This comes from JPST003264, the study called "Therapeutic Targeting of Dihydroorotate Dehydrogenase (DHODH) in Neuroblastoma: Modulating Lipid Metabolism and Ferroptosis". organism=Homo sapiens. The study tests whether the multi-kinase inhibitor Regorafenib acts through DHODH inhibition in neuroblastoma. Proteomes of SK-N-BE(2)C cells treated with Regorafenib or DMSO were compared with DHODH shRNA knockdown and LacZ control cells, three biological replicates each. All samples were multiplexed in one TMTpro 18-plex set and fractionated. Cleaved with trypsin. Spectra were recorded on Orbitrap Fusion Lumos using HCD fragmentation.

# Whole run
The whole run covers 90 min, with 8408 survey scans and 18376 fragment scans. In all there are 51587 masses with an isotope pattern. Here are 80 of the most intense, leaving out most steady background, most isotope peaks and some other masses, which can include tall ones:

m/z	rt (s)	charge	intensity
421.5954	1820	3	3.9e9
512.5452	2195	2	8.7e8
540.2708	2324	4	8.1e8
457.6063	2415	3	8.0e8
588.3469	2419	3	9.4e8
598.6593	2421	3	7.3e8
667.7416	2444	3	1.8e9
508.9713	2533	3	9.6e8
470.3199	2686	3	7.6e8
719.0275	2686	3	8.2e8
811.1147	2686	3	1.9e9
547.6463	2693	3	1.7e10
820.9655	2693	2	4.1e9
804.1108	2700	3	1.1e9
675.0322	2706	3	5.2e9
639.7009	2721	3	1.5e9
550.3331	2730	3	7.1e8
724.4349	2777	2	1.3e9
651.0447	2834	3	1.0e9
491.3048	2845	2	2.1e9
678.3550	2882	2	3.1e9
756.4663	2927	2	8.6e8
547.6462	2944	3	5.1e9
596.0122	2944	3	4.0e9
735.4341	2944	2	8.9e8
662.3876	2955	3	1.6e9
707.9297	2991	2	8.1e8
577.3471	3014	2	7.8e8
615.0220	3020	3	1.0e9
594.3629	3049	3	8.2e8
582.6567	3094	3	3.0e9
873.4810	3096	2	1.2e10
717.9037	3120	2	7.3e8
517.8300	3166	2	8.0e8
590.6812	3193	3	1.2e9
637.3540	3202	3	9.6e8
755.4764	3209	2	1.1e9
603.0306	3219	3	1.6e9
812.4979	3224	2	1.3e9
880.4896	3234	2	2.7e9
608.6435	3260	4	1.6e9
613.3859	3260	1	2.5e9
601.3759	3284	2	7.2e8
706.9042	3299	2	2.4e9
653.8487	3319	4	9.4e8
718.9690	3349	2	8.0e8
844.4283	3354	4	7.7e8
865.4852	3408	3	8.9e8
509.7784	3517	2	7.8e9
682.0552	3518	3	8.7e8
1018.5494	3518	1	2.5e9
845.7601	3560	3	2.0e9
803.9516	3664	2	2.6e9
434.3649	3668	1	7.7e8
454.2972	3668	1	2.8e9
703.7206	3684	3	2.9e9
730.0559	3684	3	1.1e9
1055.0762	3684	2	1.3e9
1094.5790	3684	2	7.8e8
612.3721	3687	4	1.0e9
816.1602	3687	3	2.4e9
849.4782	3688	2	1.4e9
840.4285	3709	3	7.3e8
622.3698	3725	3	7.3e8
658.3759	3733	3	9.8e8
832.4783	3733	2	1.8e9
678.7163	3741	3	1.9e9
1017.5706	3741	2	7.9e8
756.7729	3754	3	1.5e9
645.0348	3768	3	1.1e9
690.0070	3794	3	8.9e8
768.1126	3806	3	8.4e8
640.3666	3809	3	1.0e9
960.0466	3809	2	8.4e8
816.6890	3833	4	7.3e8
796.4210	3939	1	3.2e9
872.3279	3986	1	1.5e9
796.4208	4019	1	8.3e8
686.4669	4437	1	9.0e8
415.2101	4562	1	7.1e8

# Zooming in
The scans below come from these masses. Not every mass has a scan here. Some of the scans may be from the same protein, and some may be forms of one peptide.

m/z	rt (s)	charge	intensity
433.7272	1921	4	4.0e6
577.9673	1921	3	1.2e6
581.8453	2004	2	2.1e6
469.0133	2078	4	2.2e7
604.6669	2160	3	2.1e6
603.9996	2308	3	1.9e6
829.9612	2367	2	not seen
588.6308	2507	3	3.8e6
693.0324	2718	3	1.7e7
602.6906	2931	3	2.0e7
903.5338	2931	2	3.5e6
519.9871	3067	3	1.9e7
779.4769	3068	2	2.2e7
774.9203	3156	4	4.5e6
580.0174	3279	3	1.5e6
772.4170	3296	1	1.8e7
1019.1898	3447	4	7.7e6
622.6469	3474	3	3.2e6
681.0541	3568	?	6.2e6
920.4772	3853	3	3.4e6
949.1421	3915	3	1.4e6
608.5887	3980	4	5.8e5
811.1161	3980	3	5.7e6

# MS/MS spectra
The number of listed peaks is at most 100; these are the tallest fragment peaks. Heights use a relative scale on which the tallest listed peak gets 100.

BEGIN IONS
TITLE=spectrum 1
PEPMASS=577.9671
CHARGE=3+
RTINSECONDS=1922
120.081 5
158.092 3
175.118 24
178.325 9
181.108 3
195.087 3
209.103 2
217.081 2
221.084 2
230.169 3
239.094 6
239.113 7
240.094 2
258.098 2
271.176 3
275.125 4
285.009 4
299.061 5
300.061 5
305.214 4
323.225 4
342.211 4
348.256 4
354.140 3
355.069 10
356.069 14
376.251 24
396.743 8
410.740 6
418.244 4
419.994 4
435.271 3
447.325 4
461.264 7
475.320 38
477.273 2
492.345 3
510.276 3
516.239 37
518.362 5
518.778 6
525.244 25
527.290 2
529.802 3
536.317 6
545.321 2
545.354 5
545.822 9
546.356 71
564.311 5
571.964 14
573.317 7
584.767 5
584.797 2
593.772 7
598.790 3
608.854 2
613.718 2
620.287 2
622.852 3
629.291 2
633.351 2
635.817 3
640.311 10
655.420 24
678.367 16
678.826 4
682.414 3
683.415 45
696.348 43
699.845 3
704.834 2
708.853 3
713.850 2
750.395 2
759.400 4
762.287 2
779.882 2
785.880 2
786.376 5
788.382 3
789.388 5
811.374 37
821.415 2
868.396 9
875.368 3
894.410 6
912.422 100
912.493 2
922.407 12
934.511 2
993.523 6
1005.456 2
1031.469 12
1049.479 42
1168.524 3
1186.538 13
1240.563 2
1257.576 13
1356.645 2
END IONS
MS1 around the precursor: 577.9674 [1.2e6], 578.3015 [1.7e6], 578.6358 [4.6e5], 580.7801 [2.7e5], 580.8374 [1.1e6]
Top candidate: [+304.2071]-AVAHHTDC[+57.0215]TFIR (prob. 99%)
Labelled peaks: y(1) 175.118, y(3) 435.271, y(4) 536.317, y(5) 696.348, y(6) 811.374, y(7) 912.422, y(8) 1049.479, y(8)++ 525.244, y(9) 1186.538, y(9)++ 593.772, y(10) 1257.576, y(10)++ 629.291, y(11) 1356.645, y(11)++ 678.826, b(1) 376.251, b(2) 475.320, b(3) 546.356, b(4) 683.415, b(4)++ 342.211, b(5)++ 410.740, b(6)++ 461.264, b(7)++ 518.778, b(8)++ 598.790, y(1)-NH3 158.092, y(2)-NH3 271.176, y(3)-NH3 418.244, y(7)-H2O 894.410, y(8)-H2O 1031.469, y(8)-H2O++ 516.239, y(9)-H2O 1168.524, y(9)-H2O++ 584.767, y(10)-H2O++ 620.287, b(9)-H2O++ 640.311, b(10)-H2O++ 713.850, a(1) 348.256, a(2) 447.325, a(3) 518.362, a(4) 655.420, p-H2O+++ 571.964, AH-CO internal 181.108, AH internal 209.103, TD internal 217.081, HT internal 239.113, HH internal 275.125, HTD internal 354.140, F immonium 120.081, tag ion 305.214

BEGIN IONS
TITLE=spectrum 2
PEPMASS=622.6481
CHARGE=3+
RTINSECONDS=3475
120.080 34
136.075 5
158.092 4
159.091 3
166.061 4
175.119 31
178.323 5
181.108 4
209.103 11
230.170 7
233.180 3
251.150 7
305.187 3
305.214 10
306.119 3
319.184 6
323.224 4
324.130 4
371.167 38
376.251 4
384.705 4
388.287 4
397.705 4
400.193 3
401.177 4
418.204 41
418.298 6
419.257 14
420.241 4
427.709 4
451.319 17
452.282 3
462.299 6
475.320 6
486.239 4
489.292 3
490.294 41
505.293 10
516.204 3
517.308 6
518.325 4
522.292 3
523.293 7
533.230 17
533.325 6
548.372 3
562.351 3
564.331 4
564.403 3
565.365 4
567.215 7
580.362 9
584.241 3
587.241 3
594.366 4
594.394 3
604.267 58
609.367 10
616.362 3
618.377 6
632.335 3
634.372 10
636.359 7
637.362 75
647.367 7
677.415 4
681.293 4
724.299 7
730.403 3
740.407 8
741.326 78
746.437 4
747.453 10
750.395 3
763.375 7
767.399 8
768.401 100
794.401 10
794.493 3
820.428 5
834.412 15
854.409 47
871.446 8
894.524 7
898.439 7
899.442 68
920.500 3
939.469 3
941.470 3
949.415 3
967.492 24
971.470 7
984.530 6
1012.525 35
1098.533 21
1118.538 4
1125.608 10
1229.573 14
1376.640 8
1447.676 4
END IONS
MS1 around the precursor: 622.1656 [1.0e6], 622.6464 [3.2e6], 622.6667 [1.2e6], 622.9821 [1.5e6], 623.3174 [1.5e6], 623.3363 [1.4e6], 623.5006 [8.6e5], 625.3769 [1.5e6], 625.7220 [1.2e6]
Top candidate: [+304.2071]-NAFMMLIHADQDR (prob. 99%)
Labelled peaks: y(1) 175.119, y(3) 418.204, y(4) 533.230, y(5) 604.267, y(6) 741.326, y(6)++ 371.167, y(7) 854.409, y(7)++ 427.709, y(8) 967.492, y(9) 1098.533, y(10) 1229.573, y(11) 1376.640, y(12) 1447.676, b(1) 419.257, b(2) 490.294, b(3) 637.362, b(4) 768.401, b(5) 899.442, b(6) 1012.525, b(7) 1125.608, y(1)-NH3 158.092, y(3)-H2O 400.193, y(3)-NH3 401.177, y(4)-NH3 516.204, y(5)-NH3 587.241, y(6)-NH3 724.299, b(4)-H2O 750.395, a(2) 462.299, a(3) 609.367, a(4) 740.407, a(5) 871.446, a(6) 984.530, HA-CO internal 181.108, HA internal 209.103, IH internal 251.150, HAD internal 324.130, F immonium 120.080, tag ion 305.214
Probable second peptide in the scan: [+304.2071]-DITLFHAMDTLQR/3 at m/z 622.33, with y(4) 517.308, b(2) 533.325, y(5) 632.335, b(3) 634.372, b(4) 747.453, y(6) 763.375, y(7) 834.412, b(5) 894.524, y(8) 971.470, y(9) 1118.538

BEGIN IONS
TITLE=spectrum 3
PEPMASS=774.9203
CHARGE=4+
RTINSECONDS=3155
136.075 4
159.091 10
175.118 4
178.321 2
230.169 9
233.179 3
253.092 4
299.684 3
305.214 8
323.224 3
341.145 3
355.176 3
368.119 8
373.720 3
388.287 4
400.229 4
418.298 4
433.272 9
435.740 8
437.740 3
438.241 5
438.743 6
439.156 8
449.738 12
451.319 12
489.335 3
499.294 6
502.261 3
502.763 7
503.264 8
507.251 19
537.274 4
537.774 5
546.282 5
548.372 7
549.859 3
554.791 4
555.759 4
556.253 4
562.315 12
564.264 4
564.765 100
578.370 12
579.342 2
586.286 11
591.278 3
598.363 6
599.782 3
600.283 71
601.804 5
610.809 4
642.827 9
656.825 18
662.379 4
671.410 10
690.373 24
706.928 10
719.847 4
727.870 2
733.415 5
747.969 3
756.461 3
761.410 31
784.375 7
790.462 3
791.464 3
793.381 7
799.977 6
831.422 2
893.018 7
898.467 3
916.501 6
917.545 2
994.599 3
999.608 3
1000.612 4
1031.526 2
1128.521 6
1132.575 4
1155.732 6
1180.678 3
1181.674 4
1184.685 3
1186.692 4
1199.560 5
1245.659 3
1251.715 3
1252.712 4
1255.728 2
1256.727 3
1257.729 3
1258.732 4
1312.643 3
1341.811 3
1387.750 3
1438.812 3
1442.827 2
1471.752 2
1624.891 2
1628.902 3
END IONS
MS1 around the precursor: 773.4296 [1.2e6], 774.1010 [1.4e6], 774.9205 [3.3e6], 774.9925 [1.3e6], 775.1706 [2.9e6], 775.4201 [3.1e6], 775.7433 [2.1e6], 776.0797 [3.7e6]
Top candidate: [+304.2071]-QEQAHDDAIWSVAWGTNK[+304.2071]K[+304.2071] (prob. 99%)
Labelled peaks: y(1) 451.319, y(4)++ 549.859, y(5) 1155.732, y(5)++ 578.370, y(6) 1341.811, y(6)++ 671.410, y(7)++ 706.928, y(8)++ 756.461, y(9)++ 799.977, y(10)++ 893.018, b(1) 433.272, b(2) 562.315, b(3) 690.373, b(4) 761.410, b(5) 898.467, b(5)++ 449.738, b(6)++ 507.251, b(7) 1128.521, b(7)++ 564.765, b(8) 1199.560, b(8)++ 600.283, b(9) 1312.643, b(9)++ 656.825, b(11)++ 793.381, y(9)-NH3++ 791.464, b(7)-H2O++ 555.759, b(7)-NH3++ 556.253, b(8)-H2O++ 591.278, b(11)-H2O++ 784.375, a(3) 662.379, a(4) 733.415, HD internal 253.092, HDD internal 368.119, AHDD internal 439.156, W immonium 159.091, tag ion 305.214
Probable second peptide in the scan: [+304.2071]-IHNANPELTDGQIQAMLR/3 at m/z 775.75, with y(1) 175.118, y(8) 916.501, y(9) 1031.526, y(10) 1132.575, y(11) 1245.659, y(13) 1471.752

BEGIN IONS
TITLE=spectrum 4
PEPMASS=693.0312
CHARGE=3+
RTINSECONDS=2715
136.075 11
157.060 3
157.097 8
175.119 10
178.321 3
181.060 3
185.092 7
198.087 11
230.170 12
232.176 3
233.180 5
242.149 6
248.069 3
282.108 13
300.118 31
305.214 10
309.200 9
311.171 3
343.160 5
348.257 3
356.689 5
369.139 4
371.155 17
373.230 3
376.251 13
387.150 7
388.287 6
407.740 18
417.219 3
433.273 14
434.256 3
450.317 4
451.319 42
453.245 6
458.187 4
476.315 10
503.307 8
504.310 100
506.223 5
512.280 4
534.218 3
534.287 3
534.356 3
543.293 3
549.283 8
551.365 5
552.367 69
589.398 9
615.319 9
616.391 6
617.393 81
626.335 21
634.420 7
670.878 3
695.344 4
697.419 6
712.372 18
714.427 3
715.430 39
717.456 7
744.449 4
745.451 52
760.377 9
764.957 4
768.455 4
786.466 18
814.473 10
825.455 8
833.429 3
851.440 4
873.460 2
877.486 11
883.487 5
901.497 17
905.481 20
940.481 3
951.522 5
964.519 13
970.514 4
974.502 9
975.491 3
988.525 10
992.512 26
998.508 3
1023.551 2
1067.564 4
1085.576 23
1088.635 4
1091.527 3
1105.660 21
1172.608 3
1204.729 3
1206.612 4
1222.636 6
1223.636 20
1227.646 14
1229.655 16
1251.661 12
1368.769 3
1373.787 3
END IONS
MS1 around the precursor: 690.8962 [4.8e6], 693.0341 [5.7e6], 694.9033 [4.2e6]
Top candidate: [+304.2071]-AGALQC[+57.0215]SPSDAYTK[+304.2071] (prob. 99%)
Labelled peaks: y(1) 451.319, y(2) 552.367, y(3) 715.430, y(4) 786.466, y(5) 901.497, y(6) 988.525, y(7) 1085.576, y(7)++ 543.293, y(8) 1172.608, b(1) 376.251, b(2) 433.273, b(3) 504.310, b(4) 617.393, b(5) 745.451, b(6) 905.481, b(7) 992.512, y(2)-H2O 534.356, y(3)-H2O 697.419, y(4)-H2O 768.455, y(5)-H2O 883.487, y(6)-H2O 970.514, y(7)-H2O 1067.564, y(7)-H2O++ 534.287, b(7)-H2O 974.502, b(7)-NH3 975.491, a(1) 348.257, a(3) 476.315, a(4) 589.398, a(5) 717.456, a(6) 877.486, a(7) 964.519, SP-CO internal 157.097, SP internal 185.092, LQ internal 242.149, C[+57.0215]S internal 248.069, PSD-H2O internal 282.108, PSD internal 300.118, PSDA internal 371.155, SPSD internal 387.150, PSDAY internal 534.218, Y immonium 136.075, tag ion 305.214
Probable second peptide in the scan: [+304.2071]-EDPNLVPSISNK[+304.2071]R/3 at m/z 693.07, with y(1) 175.119, b(2) 549.283, b(4) 760.377, b(5) 873.460, y(7) 1105.660, y(8) 1204.729

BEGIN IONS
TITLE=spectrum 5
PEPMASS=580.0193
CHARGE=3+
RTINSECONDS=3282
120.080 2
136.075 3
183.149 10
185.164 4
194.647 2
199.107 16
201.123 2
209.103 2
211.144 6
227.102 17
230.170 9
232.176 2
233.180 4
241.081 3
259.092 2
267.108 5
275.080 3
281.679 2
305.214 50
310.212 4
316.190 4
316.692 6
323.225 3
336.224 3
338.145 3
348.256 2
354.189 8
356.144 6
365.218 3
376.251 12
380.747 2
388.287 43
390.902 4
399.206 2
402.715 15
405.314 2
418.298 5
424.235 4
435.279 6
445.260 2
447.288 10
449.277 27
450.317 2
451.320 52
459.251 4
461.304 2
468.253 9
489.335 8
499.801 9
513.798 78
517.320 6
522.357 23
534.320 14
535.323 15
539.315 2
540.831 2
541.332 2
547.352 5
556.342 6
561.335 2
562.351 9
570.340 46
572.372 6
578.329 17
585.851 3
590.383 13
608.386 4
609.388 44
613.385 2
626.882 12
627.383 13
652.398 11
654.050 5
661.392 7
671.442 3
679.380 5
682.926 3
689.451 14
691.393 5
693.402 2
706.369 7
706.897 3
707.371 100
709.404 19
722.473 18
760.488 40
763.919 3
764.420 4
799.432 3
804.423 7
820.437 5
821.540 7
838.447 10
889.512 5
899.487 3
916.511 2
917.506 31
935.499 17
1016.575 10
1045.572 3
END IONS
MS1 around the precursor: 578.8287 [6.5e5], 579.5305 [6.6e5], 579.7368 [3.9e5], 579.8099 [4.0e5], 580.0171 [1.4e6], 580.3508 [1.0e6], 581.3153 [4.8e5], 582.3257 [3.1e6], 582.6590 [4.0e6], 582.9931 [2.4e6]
Top candidate: [+304.2071]-AAMEPIVISAK[+304.2071] (prob. 99%)
Labelled peaks: y(1) 451.320, y(2) 522.357, y(3) 609.388, y(4) 722.473, y(5) 821.540, b(1) 376.251, b(2) 447.288, b(3) 578.329, b(4) 707.371, b(5) 804.423, b(6) 917.506, b(7) 1016.575, a(1) 348.256, a(4) 679.380, a(6) 889.512, PIV internal 310.212, tag ion 305.214

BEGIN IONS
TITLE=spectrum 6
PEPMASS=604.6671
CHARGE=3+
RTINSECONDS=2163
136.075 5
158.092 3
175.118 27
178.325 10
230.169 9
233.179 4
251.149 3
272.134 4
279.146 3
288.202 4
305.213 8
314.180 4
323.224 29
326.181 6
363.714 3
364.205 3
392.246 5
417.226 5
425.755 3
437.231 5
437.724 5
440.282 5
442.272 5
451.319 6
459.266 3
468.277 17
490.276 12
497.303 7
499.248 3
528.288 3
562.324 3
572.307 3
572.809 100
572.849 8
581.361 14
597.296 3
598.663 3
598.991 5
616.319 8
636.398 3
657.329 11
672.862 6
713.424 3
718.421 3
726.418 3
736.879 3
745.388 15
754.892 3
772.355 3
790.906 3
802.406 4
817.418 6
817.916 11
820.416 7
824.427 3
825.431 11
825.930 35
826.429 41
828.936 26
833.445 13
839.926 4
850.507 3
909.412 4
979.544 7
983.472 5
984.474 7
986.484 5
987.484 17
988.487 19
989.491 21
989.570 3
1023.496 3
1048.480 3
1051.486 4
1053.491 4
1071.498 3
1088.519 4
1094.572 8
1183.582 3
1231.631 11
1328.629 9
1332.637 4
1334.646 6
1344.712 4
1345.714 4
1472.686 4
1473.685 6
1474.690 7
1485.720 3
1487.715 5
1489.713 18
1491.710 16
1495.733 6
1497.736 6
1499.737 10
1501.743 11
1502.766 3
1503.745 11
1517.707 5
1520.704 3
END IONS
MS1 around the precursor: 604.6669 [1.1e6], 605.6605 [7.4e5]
Top candidate: [+304.2071]-YISK[+304.2071]YEMNR (prob. 75%)
Labelled peaks: y(1) 175.118, y(6)++ 572.809, y(7) 1231.631, y(7)++ 616.319, y(8) 1344.712, y(8)++ 672.862, b(1) 468.277, b(2) 581.361, y(1)-NH3 158.092, y(2)-NH3 272.134, a(1) 440.282, p-H2O+++ 598.663, p-NH3+++ 598.991, Y immonium 136.075, tag ion 305.213, y(8) isotope 1345.714

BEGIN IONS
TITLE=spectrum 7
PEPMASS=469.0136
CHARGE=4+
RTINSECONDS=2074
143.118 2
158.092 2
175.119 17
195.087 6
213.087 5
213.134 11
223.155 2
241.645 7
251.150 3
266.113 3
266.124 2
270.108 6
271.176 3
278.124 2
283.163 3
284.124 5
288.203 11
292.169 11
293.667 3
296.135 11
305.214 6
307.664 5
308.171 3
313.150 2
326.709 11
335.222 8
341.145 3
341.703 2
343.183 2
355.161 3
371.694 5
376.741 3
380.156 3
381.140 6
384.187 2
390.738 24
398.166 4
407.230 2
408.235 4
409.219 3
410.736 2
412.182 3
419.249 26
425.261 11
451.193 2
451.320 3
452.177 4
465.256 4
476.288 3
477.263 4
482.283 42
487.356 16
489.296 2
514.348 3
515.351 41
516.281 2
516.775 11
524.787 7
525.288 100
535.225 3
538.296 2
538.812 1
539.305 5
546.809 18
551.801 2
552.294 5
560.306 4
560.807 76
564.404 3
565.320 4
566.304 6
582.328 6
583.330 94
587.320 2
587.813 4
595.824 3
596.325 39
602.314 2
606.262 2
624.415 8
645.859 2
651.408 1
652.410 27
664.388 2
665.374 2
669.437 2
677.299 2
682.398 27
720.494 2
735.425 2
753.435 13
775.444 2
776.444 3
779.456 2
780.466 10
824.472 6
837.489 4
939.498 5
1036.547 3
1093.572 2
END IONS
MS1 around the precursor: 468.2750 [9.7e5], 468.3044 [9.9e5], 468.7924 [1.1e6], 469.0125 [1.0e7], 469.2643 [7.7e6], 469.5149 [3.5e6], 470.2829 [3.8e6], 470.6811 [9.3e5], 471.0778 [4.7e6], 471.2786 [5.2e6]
Top candidate: [+304.2071]-PIHQGPDAAVTGHIR (prob. 99%)
Labelled peaks: y(1) 175.119, y(2) 288.203, y(3) 425.261, y(3)++ 213.134, y(4) 482.283, y(4)++ 241.645, y(5) 583.330, y(5)++ 292.169, y(6) 682.398, y(6)++ 341.703, y(7) 753.435, y(8) 824.472, y(9) 939.498, y(10) 1036.547, y(11) 1093.572, b(2) 515.351, b(3) 652.410, b(3)++ 326.709, b(4) 780.466, b(4)++ 390.738, b(5) 837.489, b(5)++ 419.249, b(7)++ 525.288, b(8)++ 560.807, b(9)++ 596.325, b(10)++ 645.859, y(1)-NH3 158.092, y(2)-NH3 271.176, y(3)-NH3 408.235, y(4)-NH3 465.256, y(5)-H2O 565.320, y(5)-NH3 566.304, y(5)-H2O++ 283.163, y(6)-H2O 664.388, y(6)-NH3 665.374, y(7)-H2O 735.425, y(12)-H2O++ 602.314, b(5)-NH3++ 410.736, b(7)-H2O++ 516.281, b(7)-NH3++ 516.775, b(8)-H2O++ 551.801, b(8)-NH3++ 552.294, b(9)-H2O++ 587.320, b(9)-NH3++ 587.813, a(2) 487.356, a(3) 624.415, GH internal 195.087, PD internal 213.087, IH-CO internal 223.155, IH internal 251.150, HQ internal 266.124, GPD internal 270.108, TGH-H2O internal 278.124, PDA internal 284.124, TGH internal 296.135, GHI internal 308.171, GPDA internal 341.145, PDAA internal 355.161, QGPD internal 398.166, TGHI internal 409.219, tag ion 305.214

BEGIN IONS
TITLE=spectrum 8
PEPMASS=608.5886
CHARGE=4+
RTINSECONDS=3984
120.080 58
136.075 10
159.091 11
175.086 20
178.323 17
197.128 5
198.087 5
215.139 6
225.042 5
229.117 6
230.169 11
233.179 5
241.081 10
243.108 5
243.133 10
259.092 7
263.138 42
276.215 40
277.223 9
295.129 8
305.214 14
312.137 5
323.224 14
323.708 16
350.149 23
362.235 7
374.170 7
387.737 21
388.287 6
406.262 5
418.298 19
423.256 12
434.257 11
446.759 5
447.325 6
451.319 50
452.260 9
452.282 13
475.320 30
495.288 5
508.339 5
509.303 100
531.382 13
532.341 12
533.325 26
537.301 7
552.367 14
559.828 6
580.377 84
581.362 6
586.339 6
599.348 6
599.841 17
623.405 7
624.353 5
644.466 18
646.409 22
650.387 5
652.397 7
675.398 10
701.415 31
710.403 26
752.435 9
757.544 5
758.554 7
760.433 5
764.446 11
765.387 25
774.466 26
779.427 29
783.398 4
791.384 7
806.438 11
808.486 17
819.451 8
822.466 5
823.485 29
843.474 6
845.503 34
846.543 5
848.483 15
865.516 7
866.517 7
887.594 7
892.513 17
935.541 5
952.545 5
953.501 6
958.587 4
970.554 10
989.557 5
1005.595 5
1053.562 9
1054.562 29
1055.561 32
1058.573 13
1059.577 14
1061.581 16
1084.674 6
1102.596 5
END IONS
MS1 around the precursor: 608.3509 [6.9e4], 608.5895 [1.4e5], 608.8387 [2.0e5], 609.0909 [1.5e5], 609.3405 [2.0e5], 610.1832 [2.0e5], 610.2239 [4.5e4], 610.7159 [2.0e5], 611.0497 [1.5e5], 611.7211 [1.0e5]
Top candidate: [+304.2071]-TMLELLNQLDGFEATK[+304.2071] (prob. 99%)
Labelled peaks: y(1) 451.319, y(2) 552.367, y(3) 623.405, b(1) 406.262, b(2) 537.301, b(3) 650.387, b(4) 779.427, b(5) 892.513, b(6) 1005.595, y(7)-H2O 1053.562, a(2) 509.303, F immonium 120.080, tag ion 305.214

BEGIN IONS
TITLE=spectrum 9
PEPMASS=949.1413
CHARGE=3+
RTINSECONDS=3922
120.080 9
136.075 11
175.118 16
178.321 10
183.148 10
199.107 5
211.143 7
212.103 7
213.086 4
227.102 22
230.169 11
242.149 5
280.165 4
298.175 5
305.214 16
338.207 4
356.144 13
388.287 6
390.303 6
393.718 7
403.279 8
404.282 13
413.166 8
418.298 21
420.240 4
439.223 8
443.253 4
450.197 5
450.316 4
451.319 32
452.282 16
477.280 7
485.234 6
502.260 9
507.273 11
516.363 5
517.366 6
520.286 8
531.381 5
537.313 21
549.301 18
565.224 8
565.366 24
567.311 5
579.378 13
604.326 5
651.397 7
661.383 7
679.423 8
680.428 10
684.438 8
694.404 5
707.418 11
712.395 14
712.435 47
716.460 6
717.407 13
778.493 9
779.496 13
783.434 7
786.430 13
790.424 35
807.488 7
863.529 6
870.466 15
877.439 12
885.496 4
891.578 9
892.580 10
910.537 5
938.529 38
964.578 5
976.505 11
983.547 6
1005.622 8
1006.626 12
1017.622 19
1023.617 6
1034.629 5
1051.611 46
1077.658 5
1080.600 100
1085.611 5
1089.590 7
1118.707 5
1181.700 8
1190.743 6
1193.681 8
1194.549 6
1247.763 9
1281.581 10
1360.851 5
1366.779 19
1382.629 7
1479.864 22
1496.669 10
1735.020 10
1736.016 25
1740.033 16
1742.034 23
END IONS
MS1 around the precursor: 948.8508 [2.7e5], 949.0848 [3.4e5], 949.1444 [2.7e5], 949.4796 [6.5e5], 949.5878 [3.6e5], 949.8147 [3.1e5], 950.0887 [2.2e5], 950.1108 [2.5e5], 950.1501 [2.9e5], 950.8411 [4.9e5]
Top candidate: [+304.2071]-SDPLC[+57.0215]VLFLNTSGQQWYEVER (prob. 90%)
Labelled peaks: y(1) 175.118, y(9) 1194.549, y(10) 1281.581, y(11) 1382.629, y(12) 1496.669, b(2) 507.273, b(3) 604.326, b(4) 717.407, b(5) 877.439, b(6) 976.505, b(7) 1089.590, F immonium 120.080, Y immonium 136.075, tag ion 305.214

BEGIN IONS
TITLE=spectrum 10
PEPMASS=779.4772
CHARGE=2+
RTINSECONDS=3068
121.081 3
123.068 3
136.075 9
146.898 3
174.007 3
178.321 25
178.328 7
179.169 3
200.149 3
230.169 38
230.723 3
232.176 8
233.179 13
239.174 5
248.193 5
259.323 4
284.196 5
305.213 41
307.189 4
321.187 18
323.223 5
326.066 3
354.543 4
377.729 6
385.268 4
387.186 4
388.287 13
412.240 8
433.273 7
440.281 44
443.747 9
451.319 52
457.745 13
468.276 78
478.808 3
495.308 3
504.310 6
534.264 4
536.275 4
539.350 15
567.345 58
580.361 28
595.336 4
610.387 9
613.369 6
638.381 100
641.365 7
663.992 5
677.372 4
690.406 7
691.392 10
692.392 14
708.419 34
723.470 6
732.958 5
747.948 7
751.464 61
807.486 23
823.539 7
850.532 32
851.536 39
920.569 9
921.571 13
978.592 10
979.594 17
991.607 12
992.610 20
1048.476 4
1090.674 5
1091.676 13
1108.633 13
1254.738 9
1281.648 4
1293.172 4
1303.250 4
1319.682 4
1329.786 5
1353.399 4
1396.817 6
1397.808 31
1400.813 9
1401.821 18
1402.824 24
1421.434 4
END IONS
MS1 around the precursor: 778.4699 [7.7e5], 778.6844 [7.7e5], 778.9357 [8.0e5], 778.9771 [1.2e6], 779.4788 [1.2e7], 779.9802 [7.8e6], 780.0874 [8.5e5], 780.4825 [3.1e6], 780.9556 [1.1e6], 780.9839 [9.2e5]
Top candidate: [+304.2071]-YVALVQEK[+304.2071] (prob. 95%)
Labelled peaks: y(1) 451.319, y(2) 580.361, y(3) 708.419, y(4) 807.486, y(5) 920.569, y(6) 991.607, y(7) 1090.674, b(1) 468.276, b(2) 567.345, b(3) 638.381, b(4) 751.464, b(5) 850.532, b(6) 978.592, y(3)-H2O 690.406, y(3)-NH3 691.392, a(1) 440.281, a(2) 539.350, a(3) 610.387, a(4) 723.470, VAL internal 284.196, Y immonium 136.075, tag ion 305.213

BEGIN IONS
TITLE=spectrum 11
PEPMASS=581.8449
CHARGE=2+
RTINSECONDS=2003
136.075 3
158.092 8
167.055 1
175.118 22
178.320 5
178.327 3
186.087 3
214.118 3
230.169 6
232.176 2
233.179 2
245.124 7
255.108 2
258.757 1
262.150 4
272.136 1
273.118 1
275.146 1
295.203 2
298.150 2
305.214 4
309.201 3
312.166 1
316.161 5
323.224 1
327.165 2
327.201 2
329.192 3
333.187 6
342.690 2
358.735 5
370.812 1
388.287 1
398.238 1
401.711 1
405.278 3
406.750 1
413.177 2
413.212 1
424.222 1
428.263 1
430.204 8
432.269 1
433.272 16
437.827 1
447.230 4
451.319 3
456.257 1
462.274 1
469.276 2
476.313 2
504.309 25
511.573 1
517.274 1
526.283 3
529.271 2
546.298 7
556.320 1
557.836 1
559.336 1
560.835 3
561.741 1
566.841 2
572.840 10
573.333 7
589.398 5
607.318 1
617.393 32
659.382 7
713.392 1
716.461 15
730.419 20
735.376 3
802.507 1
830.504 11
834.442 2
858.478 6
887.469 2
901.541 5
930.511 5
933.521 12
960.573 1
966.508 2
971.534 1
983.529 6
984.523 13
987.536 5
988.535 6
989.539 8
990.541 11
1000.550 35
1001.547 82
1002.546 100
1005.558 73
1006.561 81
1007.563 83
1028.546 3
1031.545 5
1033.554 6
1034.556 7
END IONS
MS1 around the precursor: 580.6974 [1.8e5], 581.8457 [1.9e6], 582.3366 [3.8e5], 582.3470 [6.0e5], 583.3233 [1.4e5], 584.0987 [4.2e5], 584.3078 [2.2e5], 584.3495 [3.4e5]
Top candidate: [+304.2071]-QAIVNASR (prob. 99%)
Labelled peaks: y(1) 175.118, y(2) 262.150, y(3) 333.187, y(4) 447.230, y(5) 546.298, y(6) 659.382, y(7) 730.419, b(1) 433.272, b(2) 504.309, b(3) 617.393, b(4) 716.461, b(5) 830.504, b(6) 901.541, y(1)-NH3 158.092, y(2)-NH3 245.124, y(3)-NH3 316.161, y(4)-NH3 430.204, y(5)-NH3 529.271, y(7)-NH3 713.392, a(1) 405.278, a(2) 476.313, a(3) 589.398, a(5) 802.507, p-H2O++ 572.840, p-NH3++ 573.333, NAS-H2O internal 255.108, NAS internal 273.118, IVN internal 327.201, AIVN internal 398.238, tag ion 305.214

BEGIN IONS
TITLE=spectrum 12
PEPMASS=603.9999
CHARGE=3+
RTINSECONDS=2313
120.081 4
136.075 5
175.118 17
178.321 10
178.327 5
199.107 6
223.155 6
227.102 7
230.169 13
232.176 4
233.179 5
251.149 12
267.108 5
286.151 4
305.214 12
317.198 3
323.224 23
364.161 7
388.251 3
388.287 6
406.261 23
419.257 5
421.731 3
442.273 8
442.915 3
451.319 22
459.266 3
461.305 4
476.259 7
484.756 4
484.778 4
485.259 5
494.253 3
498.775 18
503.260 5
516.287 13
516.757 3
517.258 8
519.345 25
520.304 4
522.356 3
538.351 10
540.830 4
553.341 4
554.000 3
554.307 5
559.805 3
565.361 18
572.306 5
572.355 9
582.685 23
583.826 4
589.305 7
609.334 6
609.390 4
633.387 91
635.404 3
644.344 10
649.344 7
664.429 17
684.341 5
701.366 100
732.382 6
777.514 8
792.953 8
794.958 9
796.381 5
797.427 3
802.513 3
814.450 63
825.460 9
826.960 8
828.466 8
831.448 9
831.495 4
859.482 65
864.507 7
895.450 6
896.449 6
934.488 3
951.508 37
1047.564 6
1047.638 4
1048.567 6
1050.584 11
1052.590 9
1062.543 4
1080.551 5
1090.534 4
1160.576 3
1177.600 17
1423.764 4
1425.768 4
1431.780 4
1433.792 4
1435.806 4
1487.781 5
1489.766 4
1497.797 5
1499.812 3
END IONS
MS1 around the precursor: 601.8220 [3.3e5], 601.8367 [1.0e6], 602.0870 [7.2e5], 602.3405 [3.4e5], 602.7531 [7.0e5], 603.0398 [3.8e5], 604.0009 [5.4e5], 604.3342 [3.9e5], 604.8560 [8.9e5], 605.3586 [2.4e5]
Top candidate: [+304.2071]-TLNPEHLGQGGVQR (prob. 99%)
Labelled peaks: y(1) 175.118, y(4) 459.266, y(5) 516.287, y(6) 644.344, y(7) 701.366, y(8) 814.450, y(9) 951.508, y(9)++ 476.259, y(10) 1080.551, y(11) 1177.600, y(11)++ 589.305, b(1) 406.261, b(2) 519.345, b(3) 633.387, b(5) 859.482, b(6)++ 498.775, b(8)++ 583.826, y(2)-NH3 286.151, y(7)-NH3 684.341, y(8)-NH3 797.427, y(9)-NH3 934.488, y(10)-H2O 1062.543, y(11)-NH3 1160.576, PE-CO internal 199.107, HL-CO internal 223.155, PE internal 227.102, HL internal 251.149, EH internal 267.108, PEH internal 364.161, tag ion 305.214

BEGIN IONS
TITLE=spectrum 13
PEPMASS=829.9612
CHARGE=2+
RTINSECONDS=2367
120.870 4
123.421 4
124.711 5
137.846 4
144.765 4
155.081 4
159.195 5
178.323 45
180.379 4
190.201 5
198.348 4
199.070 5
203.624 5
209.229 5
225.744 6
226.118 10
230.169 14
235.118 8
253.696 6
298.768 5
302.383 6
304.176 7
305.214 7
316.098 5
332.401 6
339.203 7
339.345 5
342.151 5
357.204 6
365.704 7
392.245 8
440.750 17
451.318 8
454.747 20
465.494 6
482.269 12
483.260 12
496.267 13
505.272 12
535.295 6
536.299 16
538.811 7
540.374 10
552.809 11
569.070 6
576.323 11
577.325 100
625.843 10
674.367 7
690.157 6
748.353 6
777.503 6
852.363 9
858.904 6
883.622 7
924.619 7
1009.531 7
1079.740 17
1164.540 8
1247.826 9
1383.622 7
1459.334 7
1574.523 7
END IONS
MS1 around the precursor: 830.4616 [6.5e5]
Top candidate: no confident match

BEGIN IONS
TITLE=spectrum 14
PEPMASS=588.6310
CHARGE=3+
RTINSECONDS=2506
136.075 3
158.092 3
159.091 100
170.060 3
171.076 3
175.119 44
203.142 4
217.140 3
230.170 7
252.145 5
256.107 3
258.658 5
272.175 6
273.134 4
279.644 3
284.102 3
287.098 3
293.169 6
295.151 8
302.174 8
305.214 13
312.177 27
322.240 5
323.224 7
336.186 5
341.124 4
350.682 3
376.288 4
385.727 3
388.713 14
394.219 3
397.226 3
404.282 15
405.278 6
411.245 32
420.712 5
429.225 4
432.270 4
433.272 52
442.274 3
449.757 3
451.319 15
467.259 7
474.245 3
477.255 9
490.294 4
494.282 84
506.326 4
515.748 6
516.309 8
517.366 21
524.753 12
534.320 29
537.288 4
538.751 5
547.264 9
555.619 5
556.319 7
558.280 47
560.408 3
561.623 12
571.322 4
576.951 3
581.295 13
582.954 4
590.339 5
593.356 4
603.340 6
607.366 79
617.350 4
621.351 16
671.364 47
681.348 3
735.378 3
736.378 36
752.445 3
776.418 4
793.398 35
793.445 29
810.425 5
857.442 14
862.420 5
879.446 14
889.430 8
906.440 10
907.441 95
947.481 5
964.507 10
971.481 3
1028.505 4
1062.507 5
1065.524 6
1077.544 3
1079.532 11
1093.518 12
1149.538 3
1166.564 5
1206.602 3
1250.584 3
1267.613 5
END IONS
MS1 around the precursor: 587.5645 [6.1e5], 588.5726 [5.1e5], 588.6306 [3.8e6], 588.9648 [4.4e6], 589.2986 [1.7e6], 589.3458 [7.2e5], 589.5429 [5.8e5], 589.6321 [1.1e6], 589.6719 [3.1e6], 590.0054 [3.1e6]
Top candidate: [+304.2071]-QTSDGNWLM[+15.9949]VHR (prob. 99%)
Labelled peaks: y(1) 175.119, y(2) 312.177, y(3) 411.245, y(4) 558.280, y(4)++ 279.644, y(5) 671.364, y(5)++ 336.186, y(6) 857.442, y(6)++ 429.225, y(7) 971.481, y(8) 1028.505, b(1) 433.272, b(2) 534.320, b(3) 621.351, b(4) 736.378, b(5) 793.398, b(6) 907.441, b(7) 1093.518, b(8) 1206.602, y(1)-NH3 158.092, y(2)-NH3 295.151, y(3)-NH3 394.219, y(4)-CH4SO 494.282, y(5)-CH4SO 607.366, y(6)-CH4SO 793.445, y(6)-CH4SO++ 397.226, y(6)-NH3++ 420.712, y(8)-CH4SO 964.507, y(9)-CH4SO 1079.532, y(10)-CH4SO 1166.564, y(11)-CH4SO 1267.613, b(2)-H2O 516.309, b(3)-H2O 603.340, b(6)-H2O 889.430, a(1) 405.278, a(2) 506.326, a(3) 593.356, a(6) 879.446, a(7) 1065.524, p-NH3+++ 582.954, DGN internal 287.098, W immonium 159.091, tag ion 305.214

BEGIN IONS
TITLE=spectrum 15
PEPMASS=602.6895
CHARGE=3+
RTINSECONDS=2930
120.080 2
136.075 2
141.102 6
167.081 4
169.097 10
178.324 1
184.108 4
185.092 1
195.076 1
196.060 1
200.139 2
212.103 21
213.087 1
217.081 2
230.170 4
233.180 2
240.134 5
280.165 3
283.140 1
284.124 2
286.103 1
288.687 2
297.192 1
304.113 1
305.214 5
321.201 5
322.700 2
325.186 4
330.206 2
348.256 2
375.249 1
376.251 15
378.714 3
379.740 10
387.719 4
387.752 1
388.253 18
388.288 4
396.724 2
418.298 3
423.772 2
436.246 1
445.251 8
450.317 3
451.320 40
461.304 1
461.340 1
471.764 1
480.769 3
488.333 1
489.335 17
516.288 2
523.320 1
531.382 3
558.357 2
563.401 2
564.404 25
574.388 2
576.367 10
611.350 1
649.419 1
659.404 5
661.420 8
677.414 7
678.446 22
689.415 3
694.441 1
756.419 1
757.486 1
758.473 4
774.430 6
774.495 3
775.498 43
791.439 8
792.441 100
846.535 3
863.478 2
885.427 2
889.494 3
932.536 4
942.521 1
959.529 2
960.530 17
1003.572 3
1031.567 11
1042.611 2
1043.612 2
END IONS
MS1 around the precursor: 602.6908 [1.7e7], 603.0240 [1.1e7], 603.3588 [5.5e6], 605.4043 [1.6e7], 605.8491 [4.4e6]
Top candidate: [+304.2071]-ALSTDPAAPNLK[+304.2071] (prob. 99%)
Labelled peaks: y(1) 451.320, y(2) 564.404, y(3) 678.446, y(4) 775.498, y(4)++ 388.253, y(5) 846.535, y(5)++ 423.772, b(1) 376.251, b(2) 489.335, b(3) 576.367, b(4) 677.414, b(5) 792.441, b(6) 889.494, b(7) 960.530, b(8) 1031.567, y(3)-NH3 661.420, y(4)-H2O 757.486, y(4)-NH3 758.473, y(4)-NH3++ 379.740, b(3)-H2O 558.357, b(4)-H2O 659.404, b(5)-H2O 774.430, b(7)-H2O 942.521, a(1) 348.256, a(2) 461.340, a(4) 649.419, a(7) 932.536, a(8) 1003.572, PA-CO internal 141.102, PA internal 169.097, PN-CO internal 184.108, DP-CO internal 185.092, PN internal 212.103, DP internal 213.087, TD internal 217.081, PAA internal 240.134, APN internal 283.140, DPA internal 284.124, STD-H2O internal 286.103, STD internal 304.113, PNL internal 325.186, tag ion 305.214

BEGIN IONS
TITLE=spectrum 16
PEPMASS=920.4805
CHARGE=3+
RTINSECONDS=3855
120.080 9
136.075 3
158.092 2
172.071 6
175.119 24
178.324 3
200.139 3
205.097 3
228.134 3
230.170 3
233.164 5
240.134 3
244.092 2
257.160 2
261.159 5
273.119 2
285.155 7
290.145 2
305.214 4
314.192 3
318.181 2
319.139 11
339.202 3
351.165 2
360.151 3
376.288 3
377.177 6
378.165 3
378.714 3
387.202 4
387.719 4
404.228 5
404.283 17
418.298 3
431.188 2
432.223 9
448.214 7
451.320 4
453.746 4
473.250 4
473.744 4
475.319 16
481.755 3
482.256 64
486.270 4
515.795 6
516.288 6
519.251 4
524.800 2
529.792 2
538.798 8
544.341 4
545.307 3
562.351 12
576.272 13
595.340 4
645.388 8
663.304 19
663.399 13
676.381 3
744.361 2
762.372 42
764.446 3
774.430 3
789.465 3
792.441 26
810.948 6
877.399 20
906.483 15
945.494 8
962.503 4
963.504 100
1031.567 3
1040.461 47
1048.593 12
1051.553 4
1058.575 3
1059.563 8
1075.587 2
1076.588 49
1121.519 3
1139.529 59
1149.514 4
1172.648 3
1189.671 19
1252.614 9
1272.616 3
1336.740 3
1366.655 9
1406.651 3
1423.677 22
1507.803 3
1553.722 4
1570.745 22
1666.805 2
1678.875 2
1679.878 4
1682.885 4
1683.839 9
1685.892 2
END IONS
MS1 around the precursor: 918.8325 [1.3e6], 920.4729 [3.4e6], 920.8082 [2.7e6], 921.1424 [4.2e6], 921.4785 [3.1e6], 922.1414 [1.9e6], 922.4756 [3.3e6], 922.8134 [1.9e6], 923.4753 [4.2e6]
Top candidate: [+304.2071]-VASTENGIIFGNIVYDVSGAASDR (prob. 90%)
Labelled peaks: y(1) 175.119, y(2) 290.145, y(3) 377.177, y(4) 448.214, y(5) 519.251, y(6) 576.272, y(7) 663.304, y(8) 762.372, y(9) 877.399, y(10) 1040.461, y(11) 1139.529, y(12) 1252.614, y(13) 1366.655, y(14) 1423.677, y(15) 1570.745, y(16) 1683.839, b(1) 404.283, b(2) 475.319, b(3) 562.351, b(4) 663.399, b(5) 792.441, b(6) 906.483, b(7) 963.504, b(8) 1076.588, b(9) 1189.671, b(10) 1336.740, b(12) 1507.803, y(1)-NH3 158.092, y(2)-NH3 273.119, y(3)-NH3 360.151, y(4)-NH3 431.188, y(8)-H2O 744.361, y(11)-H2O 1121.519, y(14)-NH3 1406.651, y(15)-NH3 1553.722, y(16)-NH3 1666.805, b(3)-H2O 544.341, b(4)-H2O 645.388, b(5)-H2O 774.430, b(7)-H2O 945.494, b(8)-H2O 1058.575, b(8)-NH3 1059.563, b(9)-NH3 1172.648, a(1) 376.288, a(5) 764.446, a(8) 1048.593, NG internal 172.071, NI-CO internal 200.139, FG internal 205.097, NI internal 228.134, IF-CO internal 233.164, EN internal 244.092, IF internal 261.159, NGI internal 285.155, IFG internal 318.181, FGN internal 319.139, VYD internal 378.165, IFGN internal 432.223, F immonium 120.080, Y immonium 136.075, tag ion 305.214

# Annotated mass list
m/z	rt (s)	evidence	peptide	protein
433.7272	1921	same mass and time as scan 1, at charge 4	[+304.2071]-AVAHHTDC[+57.0215]TFIR	PSMC5
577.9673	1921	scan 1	[+304.2071]-AVAHHTDC[+57.0215]TFIR	PSMC5
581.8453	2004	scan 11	[+304.2071]-QAIVNASR	CPNE3
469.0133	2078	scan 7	[+304.2071]-PIHQGPDAAVTGHIR	COPB1
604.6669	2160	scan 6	[+304.2071]-YISK[+304.2071]YEMNR (uncertain)	C3 of Bos taurus, a contaminant, if the peptide is right
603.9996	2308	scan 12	[+304.2071]-TLNPEHLGQGGVQR	C3 of Bos taurus, a contaminant
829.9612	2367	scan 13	unknown	-
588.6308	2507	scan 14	[+304.2071]-QTSDGNWLM[+15.9949]VHR	CPNE3
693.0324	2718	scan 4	[+304.2071]-AGALQC[+57.0215]SPSDAYTK[+304.2071]	TLN1
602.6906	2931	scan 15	[+304.2071]-ALSTDPAAPNLK[+304.2071]	TLN1
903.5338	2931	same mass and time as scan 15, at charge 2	[+304.2071]-ALSTDPAAPNLK[+304.2071]	TLN1
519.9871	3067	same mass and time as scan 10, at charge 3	[+304.2071]-YVALVQEK[+304.2071]	COPB1 (or a close relative)
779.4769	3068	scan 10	[+304.2071]-YVALVQEK[+304.2071]	COPB1 (or a close relative)
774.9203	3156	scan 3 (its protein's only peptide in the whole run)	[+304.2071]-QEQAHDDAIWSVAWGTNK[+304.2071]K[+304.2071]	SKIC8 (rests on one peptide)
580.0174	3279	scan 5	[+304.2071]-AAMEPIVISAK[+304.2071]	TLN1
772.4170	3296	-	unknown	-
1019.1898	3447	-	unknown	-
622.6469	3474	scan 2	[+304.2071]-NAFMMLIHADQDR	COPB1
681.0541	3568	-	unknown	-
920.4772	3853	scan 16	[+304.2071]-VASTENGIIFGNIVYDVSGAASDR	COPB1
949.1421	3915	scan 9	[+304.2071]-SDPLC[+57.0215]VLFLNTSGQQWYEVER	CPNE3
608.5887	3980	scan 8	[+304.2071]-TMLELLNQLDGFEATK[+304.2071]	PSMC5
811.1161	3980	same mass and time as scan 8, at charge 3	[+304.2071]-TMLELLNQLDGFEATK[+304.2071]	PSMC5

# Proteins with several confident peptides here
- Scans 1 and 8: 2 peptides of 26S proteasome regulatory subunit 8 (PSMC5, P62195). These scans cover residues 202-213 and 272-287 of its 406 residues.
- Scans 2, 7, 10 and 16: 4 peptides of Coatomer subunit beta (COPB1, P53618). These scans cover residues 192-204, 568-575, 791-814 and 914-928 of its 953 residues. 1 of the peptides could also come from a close relative.
- Scans 4, 5 and 15: 3 peptides of Talin-1 (TLN1, Q9Y490). These scans cover residues 1321-1332, 1594-1604 and 1934-1947 of its 2541 residues.
- Scans 9, 11 and 14: 3 peptides of Copine-3 (CPNE3, O75131). These scans cover residues 27-47, 168-179 and 439-446 of its 537 residues.